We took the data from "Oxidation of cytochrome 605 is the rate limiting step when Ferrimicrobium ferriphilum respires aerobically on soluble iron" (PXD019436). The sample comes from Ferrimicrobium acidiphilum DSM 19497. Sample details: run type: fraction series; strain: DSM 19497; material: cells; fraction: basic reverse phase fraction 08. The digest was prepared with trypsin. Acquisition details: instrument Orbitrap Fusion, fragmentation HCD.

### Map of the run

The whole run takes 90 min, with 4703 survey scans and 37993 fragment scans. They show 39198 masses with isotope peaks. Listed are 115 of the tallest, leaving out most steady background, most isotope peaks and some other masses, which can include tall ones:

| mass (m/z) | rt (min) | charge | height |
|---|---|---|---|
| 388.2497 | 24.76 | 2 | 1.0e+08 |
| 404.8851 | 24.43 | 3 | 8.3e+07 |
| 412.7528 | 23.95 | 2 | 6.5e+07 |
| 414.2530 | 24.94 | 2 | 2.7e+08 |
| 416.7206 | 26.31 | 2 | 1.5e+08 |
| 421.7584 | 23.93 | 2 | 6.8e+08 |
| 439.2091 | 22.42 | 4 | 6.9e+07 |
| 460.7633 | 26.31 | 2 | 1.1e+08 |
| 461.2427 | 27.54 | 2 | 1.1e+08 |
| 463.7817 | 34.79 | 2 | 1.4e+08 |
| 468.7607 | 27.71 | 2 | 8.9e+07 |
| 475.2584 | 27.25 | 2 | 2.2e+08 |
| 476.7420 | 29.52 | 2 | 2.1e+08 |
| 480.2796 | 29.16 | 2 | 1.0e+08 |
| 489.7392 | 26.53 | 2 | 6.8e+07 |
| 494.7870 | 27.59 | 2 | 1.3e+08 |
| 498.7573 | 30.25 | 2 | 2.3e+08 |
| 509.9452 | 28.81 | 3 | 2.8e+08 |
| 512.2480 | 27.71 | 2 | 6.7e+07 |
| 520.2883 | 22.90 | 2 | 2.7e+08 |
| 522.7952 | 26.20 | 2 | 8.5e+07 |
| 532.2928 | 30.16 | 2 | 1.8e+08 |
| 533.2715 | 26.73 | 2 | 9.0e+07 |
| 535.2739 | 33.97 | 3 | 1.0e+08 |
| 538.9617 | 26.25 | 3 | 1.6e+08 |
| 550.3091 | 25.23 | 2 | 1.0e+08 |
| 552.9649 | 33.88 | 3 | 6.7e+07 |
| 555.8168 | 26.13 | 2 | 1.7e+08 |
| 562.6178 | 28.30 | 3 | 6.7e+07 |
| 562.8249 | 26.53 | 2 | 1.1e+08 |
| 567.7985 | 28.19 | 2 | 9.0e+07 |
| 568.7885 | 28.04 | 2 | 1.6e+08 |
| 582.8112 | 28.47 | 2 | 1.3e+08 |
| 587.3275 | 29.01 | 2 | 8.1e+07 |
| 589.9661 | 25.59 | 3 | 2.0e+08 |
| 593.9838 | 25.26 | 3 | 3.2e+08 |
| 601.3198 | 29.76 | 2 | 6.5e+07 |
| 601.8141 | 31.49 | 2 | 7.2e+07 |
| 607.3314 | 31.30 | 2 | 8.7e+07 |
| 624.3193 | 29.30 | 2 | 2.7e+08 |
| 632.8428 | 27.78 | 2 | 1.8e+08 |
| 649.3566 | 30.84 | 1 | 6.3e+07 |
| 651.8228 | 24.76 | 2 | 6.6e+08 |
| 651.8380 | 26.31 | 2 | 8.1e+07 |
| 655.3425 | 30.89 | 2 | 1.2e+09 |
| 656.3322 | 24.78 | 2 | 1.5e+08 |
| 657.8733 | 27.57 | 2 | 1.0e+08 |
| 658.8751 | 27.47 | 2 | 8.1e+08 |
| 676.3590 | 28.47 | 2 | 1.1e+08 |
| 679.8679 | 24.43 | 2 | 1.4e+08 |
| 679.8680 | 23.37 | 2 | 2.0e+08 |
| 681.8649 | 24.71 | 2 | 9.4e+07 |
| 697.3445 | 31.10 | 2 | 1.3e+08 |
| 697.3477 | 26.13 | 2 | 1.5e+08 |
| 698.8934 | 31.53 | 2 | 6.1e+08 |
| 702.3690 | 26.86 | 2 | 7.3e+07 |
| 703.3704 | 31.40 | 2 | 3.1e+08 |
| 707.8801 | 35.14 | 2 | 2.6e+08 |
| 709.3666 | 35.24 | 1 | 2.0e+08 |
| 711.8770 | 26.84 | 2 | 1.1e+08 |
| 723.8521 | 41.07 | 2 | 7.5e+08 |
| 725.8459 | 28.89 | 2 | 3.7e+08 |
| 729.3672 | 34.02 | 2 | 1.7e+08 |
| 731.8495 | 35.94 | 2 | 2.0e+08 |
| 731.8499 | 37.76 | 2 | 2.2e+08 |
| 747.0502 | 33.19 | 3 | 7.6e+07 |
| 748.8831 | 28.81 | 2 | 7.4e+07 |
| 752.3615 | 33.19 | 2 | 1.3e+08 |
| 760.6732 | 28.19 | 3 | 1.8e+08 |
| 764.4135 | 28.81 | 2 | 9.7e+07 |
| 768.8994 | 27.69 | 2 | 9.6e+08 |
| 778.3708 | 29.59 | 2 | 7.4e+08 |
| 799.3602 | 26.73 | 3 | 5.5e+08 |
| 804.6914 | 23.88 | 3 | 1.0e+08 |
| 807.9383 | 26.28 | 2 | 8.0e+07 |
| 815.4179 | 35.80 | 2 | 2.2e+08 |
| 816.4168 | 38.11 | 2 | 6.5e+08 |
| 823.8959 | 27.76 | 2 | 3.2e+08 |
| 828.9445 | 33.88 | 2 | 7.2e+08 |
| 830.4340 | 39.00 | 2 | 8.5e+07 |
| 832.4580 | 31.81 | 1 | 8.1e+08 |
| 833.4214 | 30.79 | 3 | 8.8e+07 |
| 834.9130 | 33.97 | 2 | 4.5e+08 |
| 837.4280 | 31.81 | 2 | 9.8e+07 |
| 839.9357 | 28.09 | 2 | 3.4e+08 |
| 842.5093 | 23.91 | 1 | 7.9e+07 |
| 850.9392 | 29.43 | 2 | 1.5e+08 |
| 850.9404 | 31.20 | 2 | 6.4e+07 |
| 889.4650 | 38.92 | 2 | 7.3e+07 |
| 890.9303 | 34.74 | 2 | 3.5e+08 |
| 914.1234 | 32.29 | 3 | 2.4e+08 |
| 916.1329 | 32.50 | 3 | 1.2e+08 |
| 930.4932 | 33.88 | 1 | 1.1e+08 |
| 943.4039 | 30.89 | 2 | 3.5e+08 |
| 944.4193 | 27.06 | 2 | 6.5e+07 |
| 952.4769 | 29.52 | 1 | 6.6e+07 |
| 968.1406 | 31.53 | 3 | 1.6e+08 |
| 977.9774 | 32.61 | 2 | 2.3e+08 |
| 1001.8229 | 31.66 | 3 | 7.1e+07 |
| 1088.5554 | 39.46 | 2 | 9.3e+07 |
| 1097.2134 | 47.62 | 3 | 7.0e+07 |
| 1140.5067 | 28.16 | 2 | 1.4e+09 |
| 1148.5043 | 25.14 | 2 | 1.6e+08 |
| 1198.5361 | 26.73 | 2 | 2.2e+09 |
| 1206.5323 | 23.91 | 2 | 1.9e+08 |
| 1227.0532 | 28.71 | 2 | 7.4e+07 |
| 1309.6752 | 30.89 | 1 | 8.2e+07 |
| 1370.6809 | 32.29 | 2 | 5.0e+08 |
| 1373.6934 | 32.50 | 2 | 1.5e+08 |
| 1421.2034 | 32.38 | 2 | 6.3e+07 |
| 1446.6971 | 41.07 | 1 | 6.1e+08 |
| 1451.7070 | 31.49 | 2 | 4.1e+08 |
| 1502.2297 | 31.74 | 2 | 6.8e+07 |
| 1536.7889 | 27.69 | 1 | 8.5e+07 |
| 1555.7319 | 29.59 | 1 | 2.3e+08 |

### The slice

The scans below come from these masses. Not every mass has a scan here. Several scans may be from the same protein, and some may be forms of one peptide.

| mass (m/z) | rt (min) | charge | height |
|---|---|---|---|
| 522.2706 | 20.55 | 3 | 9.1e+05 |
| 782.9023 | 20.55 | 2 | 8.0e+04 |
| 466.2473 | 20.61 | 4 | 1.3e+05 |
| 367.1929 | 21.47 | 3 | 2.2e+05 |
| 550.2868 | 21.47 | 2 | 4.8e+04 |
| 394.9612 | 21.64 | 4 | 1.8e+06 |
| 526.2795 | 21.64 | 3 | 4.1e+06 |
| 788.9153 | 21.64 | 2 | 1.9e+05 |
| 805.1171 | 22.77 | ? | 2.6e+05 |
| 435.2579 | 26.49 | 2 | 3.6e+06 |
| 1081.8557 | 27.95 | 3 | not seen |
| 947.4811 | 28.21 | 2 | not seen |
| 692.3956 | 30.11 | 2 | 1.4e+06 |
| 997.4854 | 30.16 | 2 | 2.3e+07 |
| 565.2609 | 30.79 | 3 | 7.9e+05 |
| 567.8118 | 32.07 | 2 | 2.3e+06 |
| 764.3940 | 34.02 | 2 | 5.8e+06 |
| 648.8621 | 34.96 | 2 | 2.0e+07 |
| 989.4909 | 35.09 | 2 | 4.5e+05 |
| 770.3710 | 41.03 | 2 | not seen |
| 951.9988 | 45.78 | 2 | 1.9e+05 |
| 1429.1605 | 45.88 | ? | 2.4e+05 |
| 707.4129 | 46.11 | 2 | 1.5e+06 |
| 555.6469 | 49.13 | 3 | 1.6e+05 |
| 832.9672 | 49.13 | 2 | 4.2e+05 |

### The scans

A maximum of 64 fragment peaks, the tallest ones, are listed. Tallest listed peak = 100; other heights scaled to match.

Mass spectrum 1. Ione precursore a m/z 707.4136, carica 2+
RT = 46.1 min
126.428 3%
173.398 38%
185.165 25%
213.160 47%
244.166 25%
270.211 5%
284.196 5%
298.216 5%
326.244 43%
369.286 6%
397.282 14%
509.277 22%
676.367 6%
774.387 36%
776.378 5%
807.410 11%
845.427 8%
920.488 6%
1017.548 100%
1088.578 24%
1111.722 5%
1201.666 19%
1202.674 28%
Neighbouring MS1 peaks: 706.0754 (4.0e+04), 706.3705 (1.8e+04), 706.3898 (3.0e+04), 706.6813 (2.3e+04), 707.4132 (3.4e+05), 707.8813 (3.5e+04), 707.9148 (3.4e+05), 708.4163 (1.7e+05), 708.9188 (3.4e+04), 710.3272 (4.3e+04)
ID: VLLAPIMGFIDPK, 99%
Source protein: Trehalase (FEAC_05640, A0A0D8FX71)
Assignments: {"y_2": 244.166, "y_6": 676.367, "y_7": 807.410, "y_8": 920.488, "y_9": 1017.548, "y_9 2+": 509.277, "y_10": 1088.578, "y_11": 1201.666, "b_2": 213.160, "b_3": 326.244, "b_4": 397.282, "a_2": 185.165, "a_4": 369.286, "internal LLA": 298.216}

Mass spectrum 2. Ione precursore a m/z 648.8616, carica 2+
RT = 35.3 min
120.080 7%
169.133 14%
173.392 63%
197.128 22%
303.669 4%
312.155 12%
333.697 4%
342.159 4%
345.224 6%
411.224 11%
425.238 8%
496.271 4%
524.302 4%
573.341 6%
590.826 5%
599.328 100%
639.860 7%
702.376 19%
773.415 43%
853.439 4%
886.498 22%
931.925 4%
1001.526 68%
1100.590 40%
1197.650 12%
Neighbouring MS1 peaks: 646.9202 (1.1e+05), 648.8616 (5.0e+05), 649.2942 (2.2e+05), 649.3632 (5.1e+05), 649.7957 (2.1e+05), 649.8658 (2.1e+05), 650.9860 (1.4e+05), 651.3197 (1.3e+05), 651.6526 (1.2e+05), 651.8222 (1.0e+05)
ID: VPVDLAEEVGLR, 99%
Source protein: RNA polymerase-binding transcription factor CarD (carD, A0A0D8FXJ4)
Assignments: {"y_3": 345.224, "y_5": 573.341, "y_6": 702.376, "y_7": 773.415, "y_8": 886.498, "y_9": 1001.526, "y_10": 1100.590, "y_11": 1197.650, "y_11 2+": 599.328, "b_2": 197.128, "b_4": 411.224, "b_5": 524.302, "b_8": 853.439, "a_2": 169.133, "p-H2O 2+": 639.860, "internal PVD": 312.155, "internal PVDL": 425.238}

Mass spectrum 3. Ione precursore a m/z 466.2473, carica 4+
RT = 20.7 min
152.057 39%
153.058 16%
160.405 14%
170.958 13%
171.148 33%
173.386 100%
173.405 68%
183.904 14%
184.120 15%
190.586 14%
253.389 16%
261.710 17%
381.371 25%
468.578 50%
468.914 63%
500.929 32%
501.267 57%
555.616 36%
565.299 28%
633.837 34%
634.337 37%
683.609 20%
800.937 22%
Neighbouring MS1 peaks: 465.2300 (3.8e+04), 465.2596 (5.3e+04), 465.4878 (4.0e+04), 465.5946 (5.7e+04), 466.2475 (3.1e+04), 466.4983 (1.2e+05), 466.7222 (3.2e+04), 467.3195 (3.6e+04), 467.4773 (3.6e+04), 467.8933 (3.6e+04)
ID: VVYPHHGAAIIEDRER, 90%
Source protein: RNA polymerase-binding transcription factor CarD (carD, A0A0D8FXJ4)
Assignments: {"y_8 2+": 501.267, "y_10 2+": 565.299, "y_11 2+": 633.837, "y_12 3+": 468.578, "y_13 3+": 500.929, "a_2": 171.148, "y_12 3+ isotope": 468.914, "y_11 2+ isotope": 634.337}

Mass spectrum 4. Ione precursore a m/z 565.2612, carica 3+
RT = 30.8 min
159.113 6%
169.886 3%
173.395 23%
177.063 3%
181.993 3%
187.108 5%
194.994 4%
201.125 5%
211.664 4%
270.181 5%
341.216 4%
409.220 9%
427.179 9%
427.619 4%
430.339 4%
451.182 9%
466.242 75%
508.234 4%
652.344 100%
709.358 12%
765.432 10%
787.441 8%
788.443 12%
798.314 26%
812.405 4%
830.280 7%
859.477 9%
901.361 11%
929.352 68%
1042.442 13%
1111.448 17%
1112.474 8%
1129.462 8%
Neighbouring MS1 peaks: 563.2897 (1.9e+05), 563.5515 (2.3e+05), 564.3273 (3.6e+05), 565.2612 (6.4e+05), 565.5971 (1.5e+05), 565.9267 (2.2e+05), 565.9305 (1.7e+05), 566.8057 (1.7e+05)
ID: VEMHGEDMISVGSFR, 90%
Source protein: Trehalase (FEAC_05640, A0A0D8FX71)
Assignments: {"y_3": 409.220, "y_4": 466.242, "y_6": 652.344, "y_7": 765.432, "b_7": 798.314, "b_8": 929.352, "b_9": 1042.442, "b_10": 1129.462, "b_10-H2O": 1111.448, "a_2": 201.125, "a_8": 901.361, "internal SV-CO": 159.113, "internal SV": 187.108}

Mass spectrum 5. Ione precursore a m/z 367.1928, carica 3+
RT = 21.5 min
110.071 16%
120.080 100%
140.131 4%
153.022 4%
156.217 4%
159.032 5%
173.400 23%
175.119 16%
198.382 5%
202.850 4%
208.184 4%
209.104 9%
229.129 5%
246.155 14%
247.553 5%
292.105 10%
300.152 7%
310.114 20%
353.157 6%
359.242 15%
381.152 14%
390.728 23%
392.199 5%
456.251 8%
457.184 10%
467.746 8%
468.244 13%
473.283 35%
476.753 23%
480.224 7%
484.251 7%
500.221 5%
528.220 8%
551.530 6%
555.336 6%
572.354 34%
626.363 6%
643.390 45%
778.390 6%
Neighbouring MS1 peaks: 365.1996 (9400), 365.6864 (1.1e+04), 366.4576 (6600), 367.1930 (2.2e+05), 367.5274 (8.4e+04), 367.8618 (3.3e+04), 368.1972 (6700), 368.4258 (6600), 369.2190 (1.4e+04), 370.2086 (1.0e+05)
ID: FGDHAVNLAR, 99%
Source protein: PhoU domain-containing protein (FEAC_14930, A0A0D8FUD1)
Assignments: {"y_1": 175.119, "y_2": 246.155, "y_3": 359.242, "y_4": 473.283, "y_5": 572.354, "y_6": 643.390, "y_7 2+": 390.728, "y_9 2+": 476.753, "b_4": 457.184, "b_5": 528.220, "y_2-NH3": 229.129, "y_6-NH3": 626.363, "y_9-H2O 2+": 467.746, "internal HA": 209.104, "internal GDH": 310.114, "internal GDHA": 381.152, "Imm-H": 110.071, "Imm-F": 120.080}

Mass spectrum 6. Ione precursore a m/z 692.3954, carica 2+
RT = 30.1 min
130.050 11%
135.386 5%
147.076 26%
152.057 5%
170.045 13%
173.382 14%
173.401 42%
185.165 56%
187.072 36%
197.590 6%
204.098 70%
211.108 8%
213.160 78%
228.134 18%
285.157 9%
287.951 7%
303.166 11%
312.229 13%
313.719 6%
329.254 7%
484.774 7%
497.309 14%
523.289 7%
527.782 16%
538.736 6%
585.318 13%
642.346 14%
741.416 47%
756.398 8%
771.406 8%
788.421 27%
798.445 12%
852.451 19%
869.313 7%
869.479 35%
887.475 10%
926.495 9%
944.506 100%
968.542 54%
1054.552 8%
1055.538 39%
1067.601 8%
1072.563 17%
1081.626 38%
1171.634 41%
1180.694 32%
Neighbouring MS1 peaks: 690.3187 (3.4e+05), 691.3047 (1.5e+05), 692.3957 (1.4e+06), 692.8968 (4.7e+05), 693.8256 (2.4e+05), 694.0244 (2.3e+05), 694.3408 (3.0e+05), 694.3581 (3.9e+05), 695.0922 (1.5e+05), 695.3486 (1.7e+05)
ID: LVVQGVDKELVGQ, 99%
Source protein: Large ribosomal subunit protein uL6 (rplF, A0A0D8FYR3)
Assignments: {"y_1": 147.076, "y_2": 204.098, "y_3": 303.166, "y_7": 788.421, "y_9": 944.506, "y_10": 1072.563, "y_11": 1171.634, "b_2": 213.160, "b_3": 312.229, "b_5": 497.309, "b_9": 968.542, "b_9 2+": 484.774, "b_10": 1081.626, "b_11": 1180.694, "y_1-NH3": 130.050, "y_2-NH3": 187.072, "y_3-H2O": 285.157, "y_8-H2O": 869.479, "y_9-H2O": 926.495, "y_10-H2O": 1054.552, "y_10-NH3": 1055.538, "y_10-H2O 2+": 527.782, "a_2": 185.165, "internal VQ": 228.134}

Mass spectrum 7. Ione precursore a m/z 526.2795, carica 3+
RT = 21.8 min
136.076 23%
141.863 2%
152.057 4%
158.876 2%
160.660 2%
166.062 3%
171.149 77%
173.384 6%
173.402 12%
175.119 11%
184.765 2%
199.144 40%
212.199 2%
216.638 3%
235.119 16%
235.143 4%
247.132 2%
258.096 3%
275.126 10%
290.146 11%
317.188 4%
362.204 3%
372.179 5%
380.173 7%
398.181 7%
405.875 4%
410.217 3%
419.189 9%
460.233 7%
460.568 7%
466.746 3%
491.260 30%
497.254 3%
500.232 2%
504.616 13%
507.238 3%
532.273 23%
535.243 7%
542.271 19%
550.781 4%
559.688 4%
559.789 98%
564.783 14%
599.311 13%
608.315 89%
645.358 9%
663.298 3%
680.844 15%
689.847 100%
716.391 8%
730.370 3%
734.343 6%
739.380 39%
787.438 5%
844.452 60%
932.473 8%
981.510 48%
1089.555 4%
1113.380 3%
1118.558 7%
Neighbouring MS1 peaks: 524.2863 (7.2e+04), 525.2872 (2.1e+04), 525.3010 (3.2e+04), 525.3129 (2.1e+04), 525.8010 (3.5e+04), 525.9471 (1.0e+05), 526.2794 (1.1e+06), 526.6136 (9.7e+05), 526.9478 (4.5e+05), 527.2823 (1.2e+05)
ID: VVYPHHGAAIIEDR, 99%
Source protein: RNA polymerase-binding transcription factor CarD (carD, A0A0D8FXJ4)
Assignments: {"y_1": 175.119, "y_2": 290.146, "y_3": 419.189, "y_4": 532.273, "y_5": 645.358, "y_6": 716.391, "y_7": 787.438, "y_8": 844.452, "y_9": 981.510, "y_9 2+": 491.260, "y_10 2+": 559.789, "y_11 2+": 608.315, "y_12 2+": 689.847, "y_12 3+": 460.233, "y_13 2+": 739.380, "b_2": 199.144, "b_3": 362.204, "b_9": 932.473, "b_9 2+": 466.746, "y_10-H2O 2+": 550.781, "y_11-H2O 2+": 599.311, "y_12-H2O 2+": 680.844, "y_13-H2O 2+": 730.370, "a_2": 171.149, "internal PH": 235.119, "internal HH-CO": 247.132, "internal HH": 275.126, "internal PHH": 372.179, "internal YPH": 398.181, "internal VYPH": 497.254, "internal YPHH": 535.243, "Imm-Y": 136.076, "y_12 3+ isotope": 460.568}

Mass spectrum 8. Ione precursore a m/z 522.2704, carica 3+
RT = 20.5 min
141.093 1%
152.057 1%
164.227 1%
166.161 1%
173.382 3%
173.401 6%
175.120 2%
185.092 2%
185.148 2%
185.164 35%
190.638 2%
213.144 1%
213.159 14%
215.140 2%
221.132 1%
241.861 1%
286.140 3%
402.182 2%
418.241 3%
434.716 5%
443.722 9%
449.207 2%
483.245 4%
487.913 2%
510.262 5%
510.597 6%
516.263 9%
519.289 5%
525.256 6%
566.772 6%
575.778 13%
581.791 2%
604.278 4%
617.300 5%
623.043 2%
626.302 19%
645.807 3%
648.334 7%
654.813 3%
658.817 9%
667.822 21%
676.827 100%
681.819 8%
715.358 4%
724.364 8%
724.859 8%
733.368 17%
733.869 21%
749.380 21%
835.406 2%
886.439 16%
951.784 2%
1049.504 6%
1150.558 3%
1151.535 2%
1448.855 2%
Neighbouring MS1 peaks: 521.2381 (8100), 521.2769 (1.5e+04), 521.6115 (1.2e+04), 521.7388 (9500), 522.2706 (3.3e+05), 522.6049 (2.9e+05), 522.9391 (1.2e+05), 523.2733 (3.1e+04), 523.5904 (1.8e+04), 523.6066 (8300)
ID: VLTTTYHTETGSVR, 99%
Source protein: Trehalase (FEAC_05640, A0A0D8FX71)
Assignments: {"y_1": 175.120, "y_4": 418.241, "y_5": 519.289, "y_6": 648.334, "y_7": 749.380, "y_8": 886.439, "y_8 2+": 443.722, "y_9": 1049.504, "y_9 2+": 525.256, "y_10": 1150.558, "y_10 2+": 575.778, "y_11 2+": 626.302, "y_12 2+": 676.827, "y_13 2+": 733.368, "b_2": 213.159, "y_8-H2O 2+": 434.716, "y_10-H2O 2+": 566.772, "y_11-H2O 2+": 617.300, "y_12-H2O 2+": 667.822, "y_13-H2O 2+": 724.364, "y_13-NH3 2+": 724.859, "a_2": 185.164, "p-H2O 3+": 516.263, "internal LT": 215.140, "y_13 2+ isotope": 733.869}

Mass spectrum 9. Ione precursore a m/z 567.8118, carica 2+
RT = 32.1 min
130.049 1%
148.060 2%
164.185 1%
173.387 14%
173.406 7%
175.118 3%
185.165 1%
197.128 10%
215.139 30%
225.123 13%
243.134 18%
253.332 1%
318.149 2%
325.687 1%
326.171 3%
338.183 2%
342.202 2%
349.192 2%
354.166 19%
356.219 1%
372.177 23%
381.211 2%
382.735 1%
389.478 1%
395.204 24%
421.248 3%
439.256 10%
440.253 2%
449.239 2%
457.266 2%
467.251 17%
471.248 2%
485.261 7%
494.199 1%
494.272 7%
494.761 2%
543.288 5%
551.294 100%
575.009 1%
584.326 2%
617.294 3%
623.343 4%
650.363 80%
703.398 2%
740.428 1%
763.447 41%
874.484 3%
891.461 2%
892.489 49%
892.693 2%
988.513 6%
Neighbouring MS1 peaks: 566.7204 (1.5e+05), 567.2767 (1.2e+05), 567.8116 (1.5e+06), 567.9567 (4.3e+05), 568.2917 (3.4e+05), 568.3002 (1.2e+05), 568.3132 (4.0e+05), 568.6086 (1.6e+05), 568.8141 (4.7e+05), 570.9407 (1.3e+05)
ID: Q(deam)LEIVGVGYR, 99%
Source protein: Large ribosomal subunit protein uL6 (rplF, A0A0D8FYR3)
Assignments: {"y_1": 175.118, "y_2": 338.183, "y_3": 395.204, "y_4": 494.272, "y_5": 551.294, "y_6": 650.363, "y_6 2+": 325.687, "y_7": 763.447, "y_8": 892.489, "b_2": 243.134, "b_3": 372.177, "b_4": 485.261, "b_5": 584.326, "y_8-H2O": 874.484, "b_2-H2O": 225.123, "b_3-H2O": 354.166, "b_4-H2O": 467.251, "b_6-H2O": 623.343, "a_2": 215.139, "a_4": 457.266, "internal EIV": 342.202, "internal LEI": 356.219}

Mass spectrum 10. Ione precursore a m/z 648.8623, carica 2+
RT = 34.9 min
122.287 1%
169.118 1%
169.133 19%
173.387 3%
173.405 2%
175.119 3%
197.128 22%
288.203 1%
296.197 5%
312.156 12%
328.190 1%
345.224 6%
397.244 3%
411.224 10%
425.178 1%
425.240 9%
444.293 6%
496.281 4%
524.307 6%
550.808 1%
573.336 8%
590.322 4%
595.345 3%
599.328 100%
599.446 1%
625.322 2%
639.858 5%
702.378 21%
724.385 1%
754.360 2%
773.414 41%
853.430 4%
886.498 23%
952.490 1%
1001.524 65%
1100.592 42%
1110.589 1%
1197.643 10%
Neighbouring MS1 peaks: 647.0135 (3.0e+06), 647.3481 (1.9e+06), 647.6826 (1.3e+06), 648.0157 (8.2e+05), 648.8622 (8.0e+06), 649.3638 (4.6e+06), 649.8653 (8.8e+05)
Same precursor as scan 2 and at about the same time. Shared peaks include scan 2's y_5, y_6, y_7, y_8, y_9, y_10, y_11 and y_11 2+.
ID: VPVDLAEEVGLR, 99%
Source protein: RNA polymerase-binding transcription factor CarD (carD, A0A0D8FXJ4)
Assignments: {"y_1": 175.119, "y_2": 288.203, "y_3": 345.224, "y_4": 444.293, "y_5": 573.336, "y_6": 702.378, "y_7": 773.414, "y_8": 886.498, "y_9": 1001.524, "y_10": 1100.592, "y_11": 1197.643, "y_11 2+": 599.328, "b_2": 197.128, "b_3": 296.197, "b_4": 411.224, "b_5": 524.307, "b_6": 595.345, "b_7": 724.385, "b_8": 853.430, "b_9": 952.490, "y_11-H2O 2+": 590.322, "a_2": 169.133, "p-H2O 2+": 639.858, "internal PVD": 312.156, "internal PVDL": 425.240, "internal PVDLAE": 625.322}

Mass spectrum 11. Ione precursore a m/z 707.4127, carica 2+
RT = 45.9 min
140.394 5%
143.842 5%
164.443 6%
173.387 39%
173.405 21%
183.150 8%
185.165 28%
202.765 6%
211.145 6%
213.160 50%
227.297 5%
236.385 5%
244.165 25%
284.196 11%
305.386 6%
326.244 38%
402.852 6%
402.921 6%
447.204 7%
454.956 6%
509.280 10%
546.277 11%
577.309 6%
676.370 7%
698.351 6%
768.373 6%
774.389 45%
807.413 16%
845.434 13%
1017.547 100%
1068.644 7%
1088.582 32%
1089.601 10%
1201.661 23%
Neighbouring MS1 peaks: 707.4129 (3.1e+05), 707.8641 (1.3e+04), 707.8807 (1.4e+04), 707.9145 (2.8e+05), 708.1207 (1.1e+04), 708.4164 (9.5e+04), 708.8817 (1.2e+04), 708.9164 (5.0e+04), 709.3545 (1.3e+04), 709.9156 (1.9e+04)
Same precursor as scan 1 and at about the same time. Shared peaks include scan 1's b_3, y_2, y_6, y_7, y_9, y_9 2+, y_10 and y_11.
ID: VLLAPIMGFIDPK, 99%
Source protein: Trehalase (FEAC_05640, A0A0D8FX71)
Assignments: {"y_2": 244.165, "y_6": 676.370, "y_7": 807.413, "y_9": 1017.547, "y_9 2+": 509.280, "y_10": 1088.582, "y_11": 1201.661, "b_2": 213.160, "b_3": 326.244, "a_2": 185.165, "internal PI-CO": 183.150, "internal PI": 211.145, "internal PIMGF": 546.277}

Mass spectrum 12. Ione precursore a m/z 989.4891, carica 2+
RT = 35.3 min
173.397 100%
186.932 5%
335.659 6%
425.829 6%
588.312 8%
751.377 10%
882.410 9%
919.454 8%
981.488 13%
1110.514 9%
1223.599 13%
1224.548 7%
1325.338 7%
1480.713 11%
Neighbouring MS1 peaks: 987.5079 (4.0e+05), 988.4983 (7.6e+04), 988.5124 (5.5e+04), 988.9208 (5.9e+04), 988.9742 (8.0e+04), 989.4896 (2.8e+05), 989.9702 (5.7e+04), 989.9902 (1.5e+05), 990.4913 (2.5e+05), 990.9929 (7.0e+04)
ID: AIAGNAEQLQ(deam)VMYGVAGER, 90%
Source protein: Trehalase (FEAC_05640, A0A0D8FX71)
Assignments: {"y_6": 588.312, "y_7": 751.377, "y_8": 882.410, "y_9": 981.488, "y_10": 1110.514, "y_11": 1223.599, "y_13": 1480.713}

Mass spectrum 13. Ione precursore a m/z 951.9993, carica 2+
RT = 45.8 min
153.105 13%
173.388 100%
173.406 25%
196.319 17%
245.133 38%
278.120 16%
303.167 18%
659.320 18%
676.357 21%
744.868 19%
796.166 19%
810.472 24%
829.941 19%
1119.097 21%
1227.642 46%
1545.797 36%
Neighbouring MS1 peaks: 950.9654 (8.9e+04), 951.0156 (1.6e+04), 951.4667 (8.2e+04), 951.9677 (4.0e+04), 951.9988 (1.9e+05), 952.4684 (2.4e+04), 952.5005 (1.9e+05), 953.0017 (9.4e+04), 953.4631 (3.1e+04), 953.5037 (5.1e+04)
ID: IMLGNFAQAFTHVGLVNA, 60%
Source protein: Trehalase (FEAC_05640, A0A0D8FX71), if the peptide is right
Assignments: {"y_3": 303.167, "y_12": 1227.642, "y_15": 1545.797, "y_16 2+": 829.941, "b_2": 245.133, "b_6": 676.357, "b_6-NH3": 659.320}

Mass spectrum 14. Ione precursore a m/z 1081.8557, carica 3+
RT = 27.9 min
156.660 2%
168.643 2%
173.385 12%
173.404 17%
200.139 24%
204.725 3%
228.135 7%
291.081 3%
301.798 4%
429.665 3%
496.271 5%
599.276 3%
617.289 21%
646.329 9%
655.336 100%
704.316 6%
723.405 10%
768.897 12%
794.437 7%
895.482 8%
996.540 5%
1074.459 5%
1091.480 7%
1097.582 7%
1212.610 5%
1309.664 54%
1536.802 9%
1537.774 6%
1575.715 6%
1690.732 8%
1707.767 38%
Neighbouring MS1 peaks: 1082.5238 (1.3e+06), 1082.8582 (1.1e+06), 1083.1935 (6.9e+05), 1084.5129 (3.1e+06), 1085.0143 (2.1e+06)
ID: no peptide assigned

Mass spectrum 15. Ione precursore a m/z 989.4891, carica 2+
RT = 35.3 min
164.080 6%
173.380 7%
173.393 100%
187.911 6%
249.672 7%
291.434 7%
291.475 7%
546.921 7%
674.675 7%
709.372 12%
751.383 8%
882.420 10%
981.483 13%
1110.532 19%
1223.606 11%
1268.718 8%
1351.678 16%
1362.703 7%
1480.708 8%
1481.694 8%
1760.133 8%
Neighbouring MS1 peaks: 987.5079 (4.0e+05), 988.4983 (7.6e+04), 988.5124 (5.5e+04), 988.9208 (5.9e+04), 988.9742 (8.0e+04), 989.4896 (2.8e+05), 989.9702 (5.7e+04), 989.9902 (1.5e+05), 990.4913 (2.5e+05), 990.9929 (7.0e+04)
The same precursor as scan 12 and at about the same time. The peaks in common include scan 12's y_7, y_8, y_9, y_10, y_11 and y_13.
ID: AIAGNAEQLQ(deam)VMYGVAGER, 90%
Source protein: Trehalase (FEAC_05640, A0A0D8FX71)
Assignments: {"y_7": 751.383, "y_8": 882.420, "y_9": 981.483, "y_10": 1110.532, "y_11": 1223.606, "y_12": 1351.678, "y_13": 1480.708}

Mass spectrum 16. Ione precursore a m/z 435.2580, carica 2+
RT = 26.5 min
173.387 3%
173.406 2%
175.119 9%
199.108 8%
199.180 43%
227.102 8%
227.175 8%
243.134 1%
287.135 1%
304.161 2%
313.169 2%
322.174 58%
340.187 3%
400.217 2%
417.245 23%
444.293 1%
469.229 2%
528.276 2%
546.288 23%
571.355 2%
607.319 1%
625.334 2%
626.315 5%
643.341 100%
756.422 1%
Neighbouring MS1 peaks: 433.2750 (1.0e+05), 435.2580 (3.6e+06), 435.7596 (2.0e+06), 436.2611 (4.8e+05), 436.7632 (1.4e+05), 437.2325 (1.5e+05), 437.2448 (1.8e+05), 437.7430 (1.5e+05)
ID: IIPELER, 99%
Source protein: PhoU domain-containing protein (FEAC_14930, A0A0D8FUD1)
Assignments: {"y_1": 175.119, "y_2": 304.161, "y_3": 417.245, "y_4": 546.288, "y_5": 643.341, "y_5 2+": 322.174, "y_6": 756.422, "b_2": 227.175, "y_2-NH3": 287.135, "y_3-NH3": 400.217, "y_4-H2O": 528.276, "y_5-H2O": 625.334, "y_5-NH3": 626.315, "y_5-H2O 2+": 313.169, "a_2": 199.180, "internal PE-CO": 199.108, "internal PE": 227.102, "internal EL": 243.134, "internal IPE": 340.187, "internal PELE": 469.229}

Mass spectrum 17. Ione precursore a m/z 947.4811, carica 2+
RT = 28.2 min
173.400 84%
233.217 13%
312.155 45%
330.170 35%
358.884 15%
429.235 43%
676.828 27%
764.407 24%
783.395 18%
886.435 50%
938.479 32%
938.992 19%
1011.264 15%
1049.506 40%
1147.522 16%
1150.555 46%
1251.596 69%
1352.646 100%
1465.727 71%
Compared with scan 8, this peptide measures about 329.16 Da heavier. The peaks in common include that scan's y_8, y_9, y_10 and y_12 2+.
ID: DTLVLTTTYHTETGSVR, 90%
Source protein: Trehalase (FEAC_05640, A0A0D8FX71)
Assignments: {"y_8": 886.435, "y_9": 1049.506, "y_10": 1150.555, "y_11": 1251.596, "y_12": 1352.646, "y_12 2+": 676.828, "y_13": 1465.727, "b_3": 330.170, "b_4": 429.235, "b_3-H2O": 312.155, "p-H2O 2+": 938.479}

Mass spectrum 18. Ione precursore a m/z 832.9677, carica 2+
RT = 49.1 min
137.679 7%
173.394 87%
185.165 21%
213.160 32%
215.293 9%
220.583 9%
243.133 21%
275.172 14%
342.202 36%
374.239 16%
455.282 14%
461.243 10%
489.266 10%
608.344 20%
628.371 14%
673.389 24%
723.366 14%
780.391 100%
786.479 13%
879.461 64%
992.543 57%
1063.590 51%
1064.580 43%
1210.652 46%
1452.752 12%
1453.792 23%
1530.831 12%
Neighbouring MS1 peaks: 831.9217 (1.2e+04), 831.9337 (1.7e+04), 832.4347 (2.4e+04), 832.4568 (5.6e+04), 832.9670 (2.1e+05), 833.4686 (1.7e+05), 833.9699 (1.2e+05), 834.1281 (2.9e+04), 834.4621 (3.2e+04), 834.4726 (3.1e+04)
ID: VLELFALVGDSFVGAK, 99%
Source protein: PhoU domain-containing protein (FEAC_14930, A0A0D8FUD1)
Assignments: {"y_3": 275.172, "y_4": 374.239, "y_6": 608.344, "y_7": 723.366, "y_8": 780.391, "y_9": 879.461, "y_10": 992.543, "y_11": 1063.590, "y_12": 1210.652, "y_14": 1452.752, "b_2": 213.160, "b_3": 342.202, "b_4": 455.282, "b_6": 673.389, "b_7": 786.479, "a_2": 185.165, "internal LE": 243.133, "internal ELFA": 461.243}

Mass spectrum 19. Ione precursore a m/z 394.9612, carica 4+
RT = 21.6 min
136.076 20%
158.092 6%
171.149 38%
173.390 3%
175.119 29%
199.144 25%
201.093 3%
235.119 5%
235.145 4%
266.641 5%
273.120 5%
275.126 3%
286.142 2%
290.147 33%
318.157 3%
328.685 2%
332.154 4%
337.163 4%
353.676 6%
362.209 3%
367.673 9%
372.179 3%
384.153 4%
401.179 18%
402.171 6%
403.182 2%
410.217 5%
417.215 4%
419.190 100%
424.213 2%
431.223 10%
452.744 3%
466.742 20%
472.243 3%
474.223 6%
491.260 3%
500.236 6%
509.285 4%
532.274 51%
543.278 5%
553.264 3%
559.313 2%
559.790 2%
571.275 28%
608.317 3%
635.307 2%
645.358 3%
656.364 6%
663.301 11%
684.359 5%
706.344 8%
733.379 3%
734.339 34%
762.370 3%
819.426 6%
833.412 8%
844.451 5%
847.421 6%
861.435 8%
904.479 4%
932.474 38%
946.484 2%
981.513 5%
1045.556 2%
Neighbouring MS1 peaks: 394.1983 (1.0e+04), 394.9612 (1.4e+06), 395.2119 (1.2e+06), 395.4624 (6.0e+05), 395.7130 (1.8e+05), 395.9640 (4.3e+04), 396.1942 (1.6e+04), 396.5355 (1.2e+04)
The same neutral mass as scan 7, at another charge and at about the same time. The peaks in common include that scan's y_3, y_4, y_5, y_8, y_9, y_9 2+, y_10 2+ and y_11 2+.
ID: VVYPHHGAAIIEDR, 99%
Source protein: RNA polymerase-binding transcription factor CarD (carD, A0A0D8FXJ4)
Assignments: {"y_1": 175.119, "y_2": 290.147, "y_3": 419.190, "y_4": 532.274, "y_4 2+": 266.641, "y_5": 645.358, "y_8": 844.451, "y_9": 981.513, "y_9 2+": 491.260, "y_10 2+": 559.790, "y_11 2+": 608.317, "b_2": 199.144, "b_3": 362.209, "b_6": 733.379, "b_8": 861.435, "b_8 2+": 431.223, "b_9": 932.474, "b_9 2+": 466.742, "b_10": 1045.556, "y_1-NH3": 158.092, "y_2-NH3": 273.120, "y_3-H2O": 401.179, "y_3-H2O 2+": 201.093, "a_2": 171.149, "a_9": 904.479, "internal PH": 235.119, "internal HH": 275.126, "internal HGAA": 337.163, "internal PHH": 372.179, "internal HHGA": 403.182, "internal PHHGA": 500.236, "internal PHHGAA": 571.275, "Imm-Y": 136.076}

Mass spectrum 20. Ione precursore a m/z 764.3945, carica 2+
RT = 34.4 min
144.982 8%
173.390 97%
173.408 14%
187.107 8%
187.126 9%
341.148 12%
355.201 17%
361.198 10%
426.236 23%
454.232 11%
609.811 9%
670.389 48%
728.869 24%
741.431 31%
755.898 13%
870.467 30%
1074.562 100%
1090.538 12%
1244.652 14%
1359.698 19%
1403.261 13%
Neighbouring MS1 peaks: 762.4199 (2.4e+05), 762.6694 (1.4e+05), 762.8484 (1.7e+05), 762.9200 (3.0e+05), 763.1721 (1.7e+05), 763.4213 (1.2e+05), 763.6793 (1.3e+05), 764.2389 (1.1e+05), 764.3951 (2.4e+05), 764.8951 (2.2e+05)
ID: APDGIGFEAPSPTRL, 99%
Source protein: Large ribosomal subunit protein uL6 (rplF, A0A0D8FYR3)
Assignments: {"y_6": 670.389, "y_7": 741.431, "y_8": 870.467, "y_10": 1074.562, "y_12": 1244.652, "y_13": 1359.698, "y_14 2+": 728.869, "b_4": 341.148, "b_5": 454.232, "a_5": 426.236}

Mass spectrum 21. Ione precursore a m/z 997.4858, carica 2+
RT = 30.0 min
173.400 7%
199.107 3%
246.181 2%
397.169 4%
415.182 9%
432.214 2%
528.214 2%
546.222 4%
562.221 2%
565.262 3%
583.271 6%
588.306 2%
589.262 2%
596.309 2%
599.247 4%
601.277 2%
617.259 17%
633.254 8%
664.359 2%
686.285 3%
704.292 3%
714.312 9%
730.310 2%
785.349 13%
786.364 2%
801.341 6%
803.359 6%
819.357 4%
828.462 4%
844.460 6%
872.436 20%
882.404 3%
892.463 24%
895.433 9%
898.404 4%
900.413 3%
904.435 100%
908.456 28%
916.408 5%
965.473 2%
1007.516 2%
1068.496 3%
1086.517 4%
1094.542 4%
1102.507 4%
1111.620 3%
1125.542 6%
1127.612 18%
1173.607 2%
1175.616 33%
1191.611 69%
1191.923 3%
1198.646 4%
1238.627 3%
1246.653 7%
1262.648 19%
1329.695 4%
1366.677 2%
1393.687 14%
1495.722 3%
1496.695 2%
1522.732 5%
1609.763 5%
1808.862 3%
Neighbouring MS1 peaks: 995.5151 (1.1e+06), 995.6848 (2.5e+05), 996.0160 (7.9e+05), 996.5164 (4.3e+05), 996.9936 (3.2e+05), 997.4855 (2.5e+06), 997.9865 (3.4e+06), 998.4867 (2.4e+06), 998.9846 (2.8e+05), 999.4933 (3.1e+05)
ID: AIAGN(deam)AEQLQVM(ox)YGVAGER, 70%
Source protein: Trehalase (FEAC_05640, A0A0D8FX71), if the peptide is right
Assignments: {"y_4": 432.214, "y_6": 588.306, "y_8": 898.404, "y_10": 1125.542, "y_11": 1238.627, "y_12": 1366.677, "y_13": 1495.722}

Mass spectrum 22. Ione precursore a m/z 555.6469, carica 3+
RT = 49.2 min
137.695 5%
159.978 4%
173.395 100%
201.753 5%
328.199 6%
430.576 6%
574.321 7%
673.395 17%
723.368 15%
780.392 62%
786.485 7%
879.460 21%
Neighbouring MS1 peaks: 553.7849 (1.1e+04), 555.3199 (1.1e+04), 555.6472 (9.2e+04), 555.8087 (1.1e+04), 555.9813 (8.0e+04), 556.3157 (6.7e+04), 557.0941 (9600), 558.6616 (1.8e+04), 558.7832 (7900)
The same neutral mass as scan 18, at another charge and at about the same time. The peaks in common include scan 18's b_6, b_7, y_7, y_8 and y_9.
ID: VLELFALVGDSFVGAK, 90%
Source protein: PhoU domain-containing protein (FEAC_14930, A0A0D8FUD1)
Assignments: {"y_7": 723.368, "y_8": 780.392, "y_9": 879.460, "b_6": 673.395, "b_7": 786.485}

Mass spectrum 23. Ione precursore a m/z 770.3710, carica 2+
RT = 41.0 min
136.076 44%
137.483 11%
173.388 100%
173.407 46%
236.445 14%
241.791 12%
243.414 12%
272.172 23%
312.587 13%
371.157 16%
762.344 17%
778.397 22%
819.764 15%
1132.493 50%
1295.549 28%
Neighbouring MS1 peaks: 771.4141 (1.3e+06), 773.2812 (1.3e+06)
ID: LASGFDGNPTGDYII, 60%
Source protein: Serine acetyltransferase (cysE, A0A0D8FQY3), if the peptide is right
Assignments: {"y_7": 778.397, "b_8": 762.344, "b_12": 1132.493, "b_13": 1295.549, "internal PTGD": 371.157, "Imm-Y": 136.076}

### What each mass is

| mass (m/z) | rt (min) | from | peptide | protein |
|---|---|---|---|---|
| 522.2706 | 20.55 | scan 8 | VLTTTYHTETGSVR | Trehalase (A0A0D8FX71) |
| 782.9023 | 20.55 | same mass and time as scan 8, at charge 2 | VLTTTYHTETGSVR | Trehalase (A0A0D8FX71) |
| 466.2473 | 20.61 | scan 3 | VVYPHHGAAIIEDRER | carD |
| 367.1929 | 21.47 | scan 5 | FGDHAVNLAR | PhoU domain-containing protein (A0A0D8FUD1) |
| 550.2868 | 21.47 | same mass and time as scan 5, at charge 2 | FGDHAVNLAR | PhoU domain-containing protein (A0A0D8FUD1) |
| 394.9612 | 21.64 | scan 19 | VVYPHHGAAIIEDR | carD |
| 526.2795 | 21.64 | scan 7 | VVYPHHGAAIIEDR | carD |
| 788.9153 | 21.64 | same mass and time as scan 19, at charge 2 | VVYPHHGAAIIEDR | carD |
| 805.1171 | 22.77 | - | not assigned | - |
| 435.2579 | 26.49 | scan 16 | IIPELER | PhoU domain-containing protein (A0A0D8FUD1) |
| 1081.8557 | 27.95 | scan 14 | not assigned | - |
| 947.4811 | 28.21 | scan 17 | DTLVLTTTYHTETGSVR | Trehalase (A0A0D8FX71) |
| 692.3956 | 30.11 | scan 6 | LVVQGVDKELVGQ | rplF |
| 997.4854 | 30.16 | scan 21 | AIAGN(deam)AEQLQVM(ox)YGVAGER (uncertain) | Trehalase (A0A0D8FX71), if the peptide is right |
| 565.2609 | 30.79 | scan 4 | VEMHGEDMISVGSFR | Trehalase (A0A0D8FX71) |
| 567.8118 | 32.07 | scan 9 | Q(deam)LEIVGVGYR | rplF |
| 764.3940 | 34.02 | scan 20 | APDGIGFEAPSPTRL | rplF |
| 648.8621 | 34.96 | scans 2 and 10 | VPVDLAEEVGLR | carD |
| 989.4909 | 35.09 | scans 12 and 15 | AIAGNAEQLQ(deam)VMYGVAGER | Trehalase (A0A0D8FX71) |
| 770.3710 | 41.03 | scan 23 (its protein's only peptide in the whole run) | LASGFDGNPTGDYII (uncertain) | cysE, if the peptide is right (rests on one peptide) |
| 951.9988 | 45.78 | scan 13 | IMLGNFAQAFTHVGLVNA (uncertain) | Trehalase (A0A0D8FX71), if the peptide is right |
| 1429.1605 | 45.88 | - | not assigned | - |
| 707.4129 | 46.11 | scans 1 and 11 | VLLAPIMGFIDPK | Trehalase (A0A0D8FX71) |
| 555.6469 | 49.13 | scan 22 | VLELFALVGDSFVGAK | PhoU domain-containing protein (A0A0D8FUD1) |
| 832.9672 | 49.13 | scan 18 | VLELFALVGDSFVGAK | PhoU domain-containing protein (A0A0D8FUD1) |

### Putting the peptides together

- Scans 1, 4, 8, 11, 12, 15 and 17: 5 peptides of Trehalase (FEAC_05640, A0A0D8FX71). These scans cover residues 70-86, 152-166, 293-311 and 464-476 of its 595 residues. Scans 13 and 21 may belong here too.
- Scans 2, 3, 7, 10 and 19: 3 peptides of RNA polymerase-binding transcription factor CarD (carD, A0A0D8FXJ4). These scans cover residues 9-24 and 48-59 of its 159 residues.
- Scans 5, 16, 18 and 22: 3 peptides of PhoU domain-containing protein (FEAC_14930, A0A0D8FUD1). These scans cover residues 16-31, 86-92 and 190-199 of its 218 residues.
- Scans 6, 9 and 20: 3 peptides of Large ribosomal subunit protein uL6 (rplF, A0A0D8FYR3). These scans cover residues 86-95 and 118-144 of its 179 residues.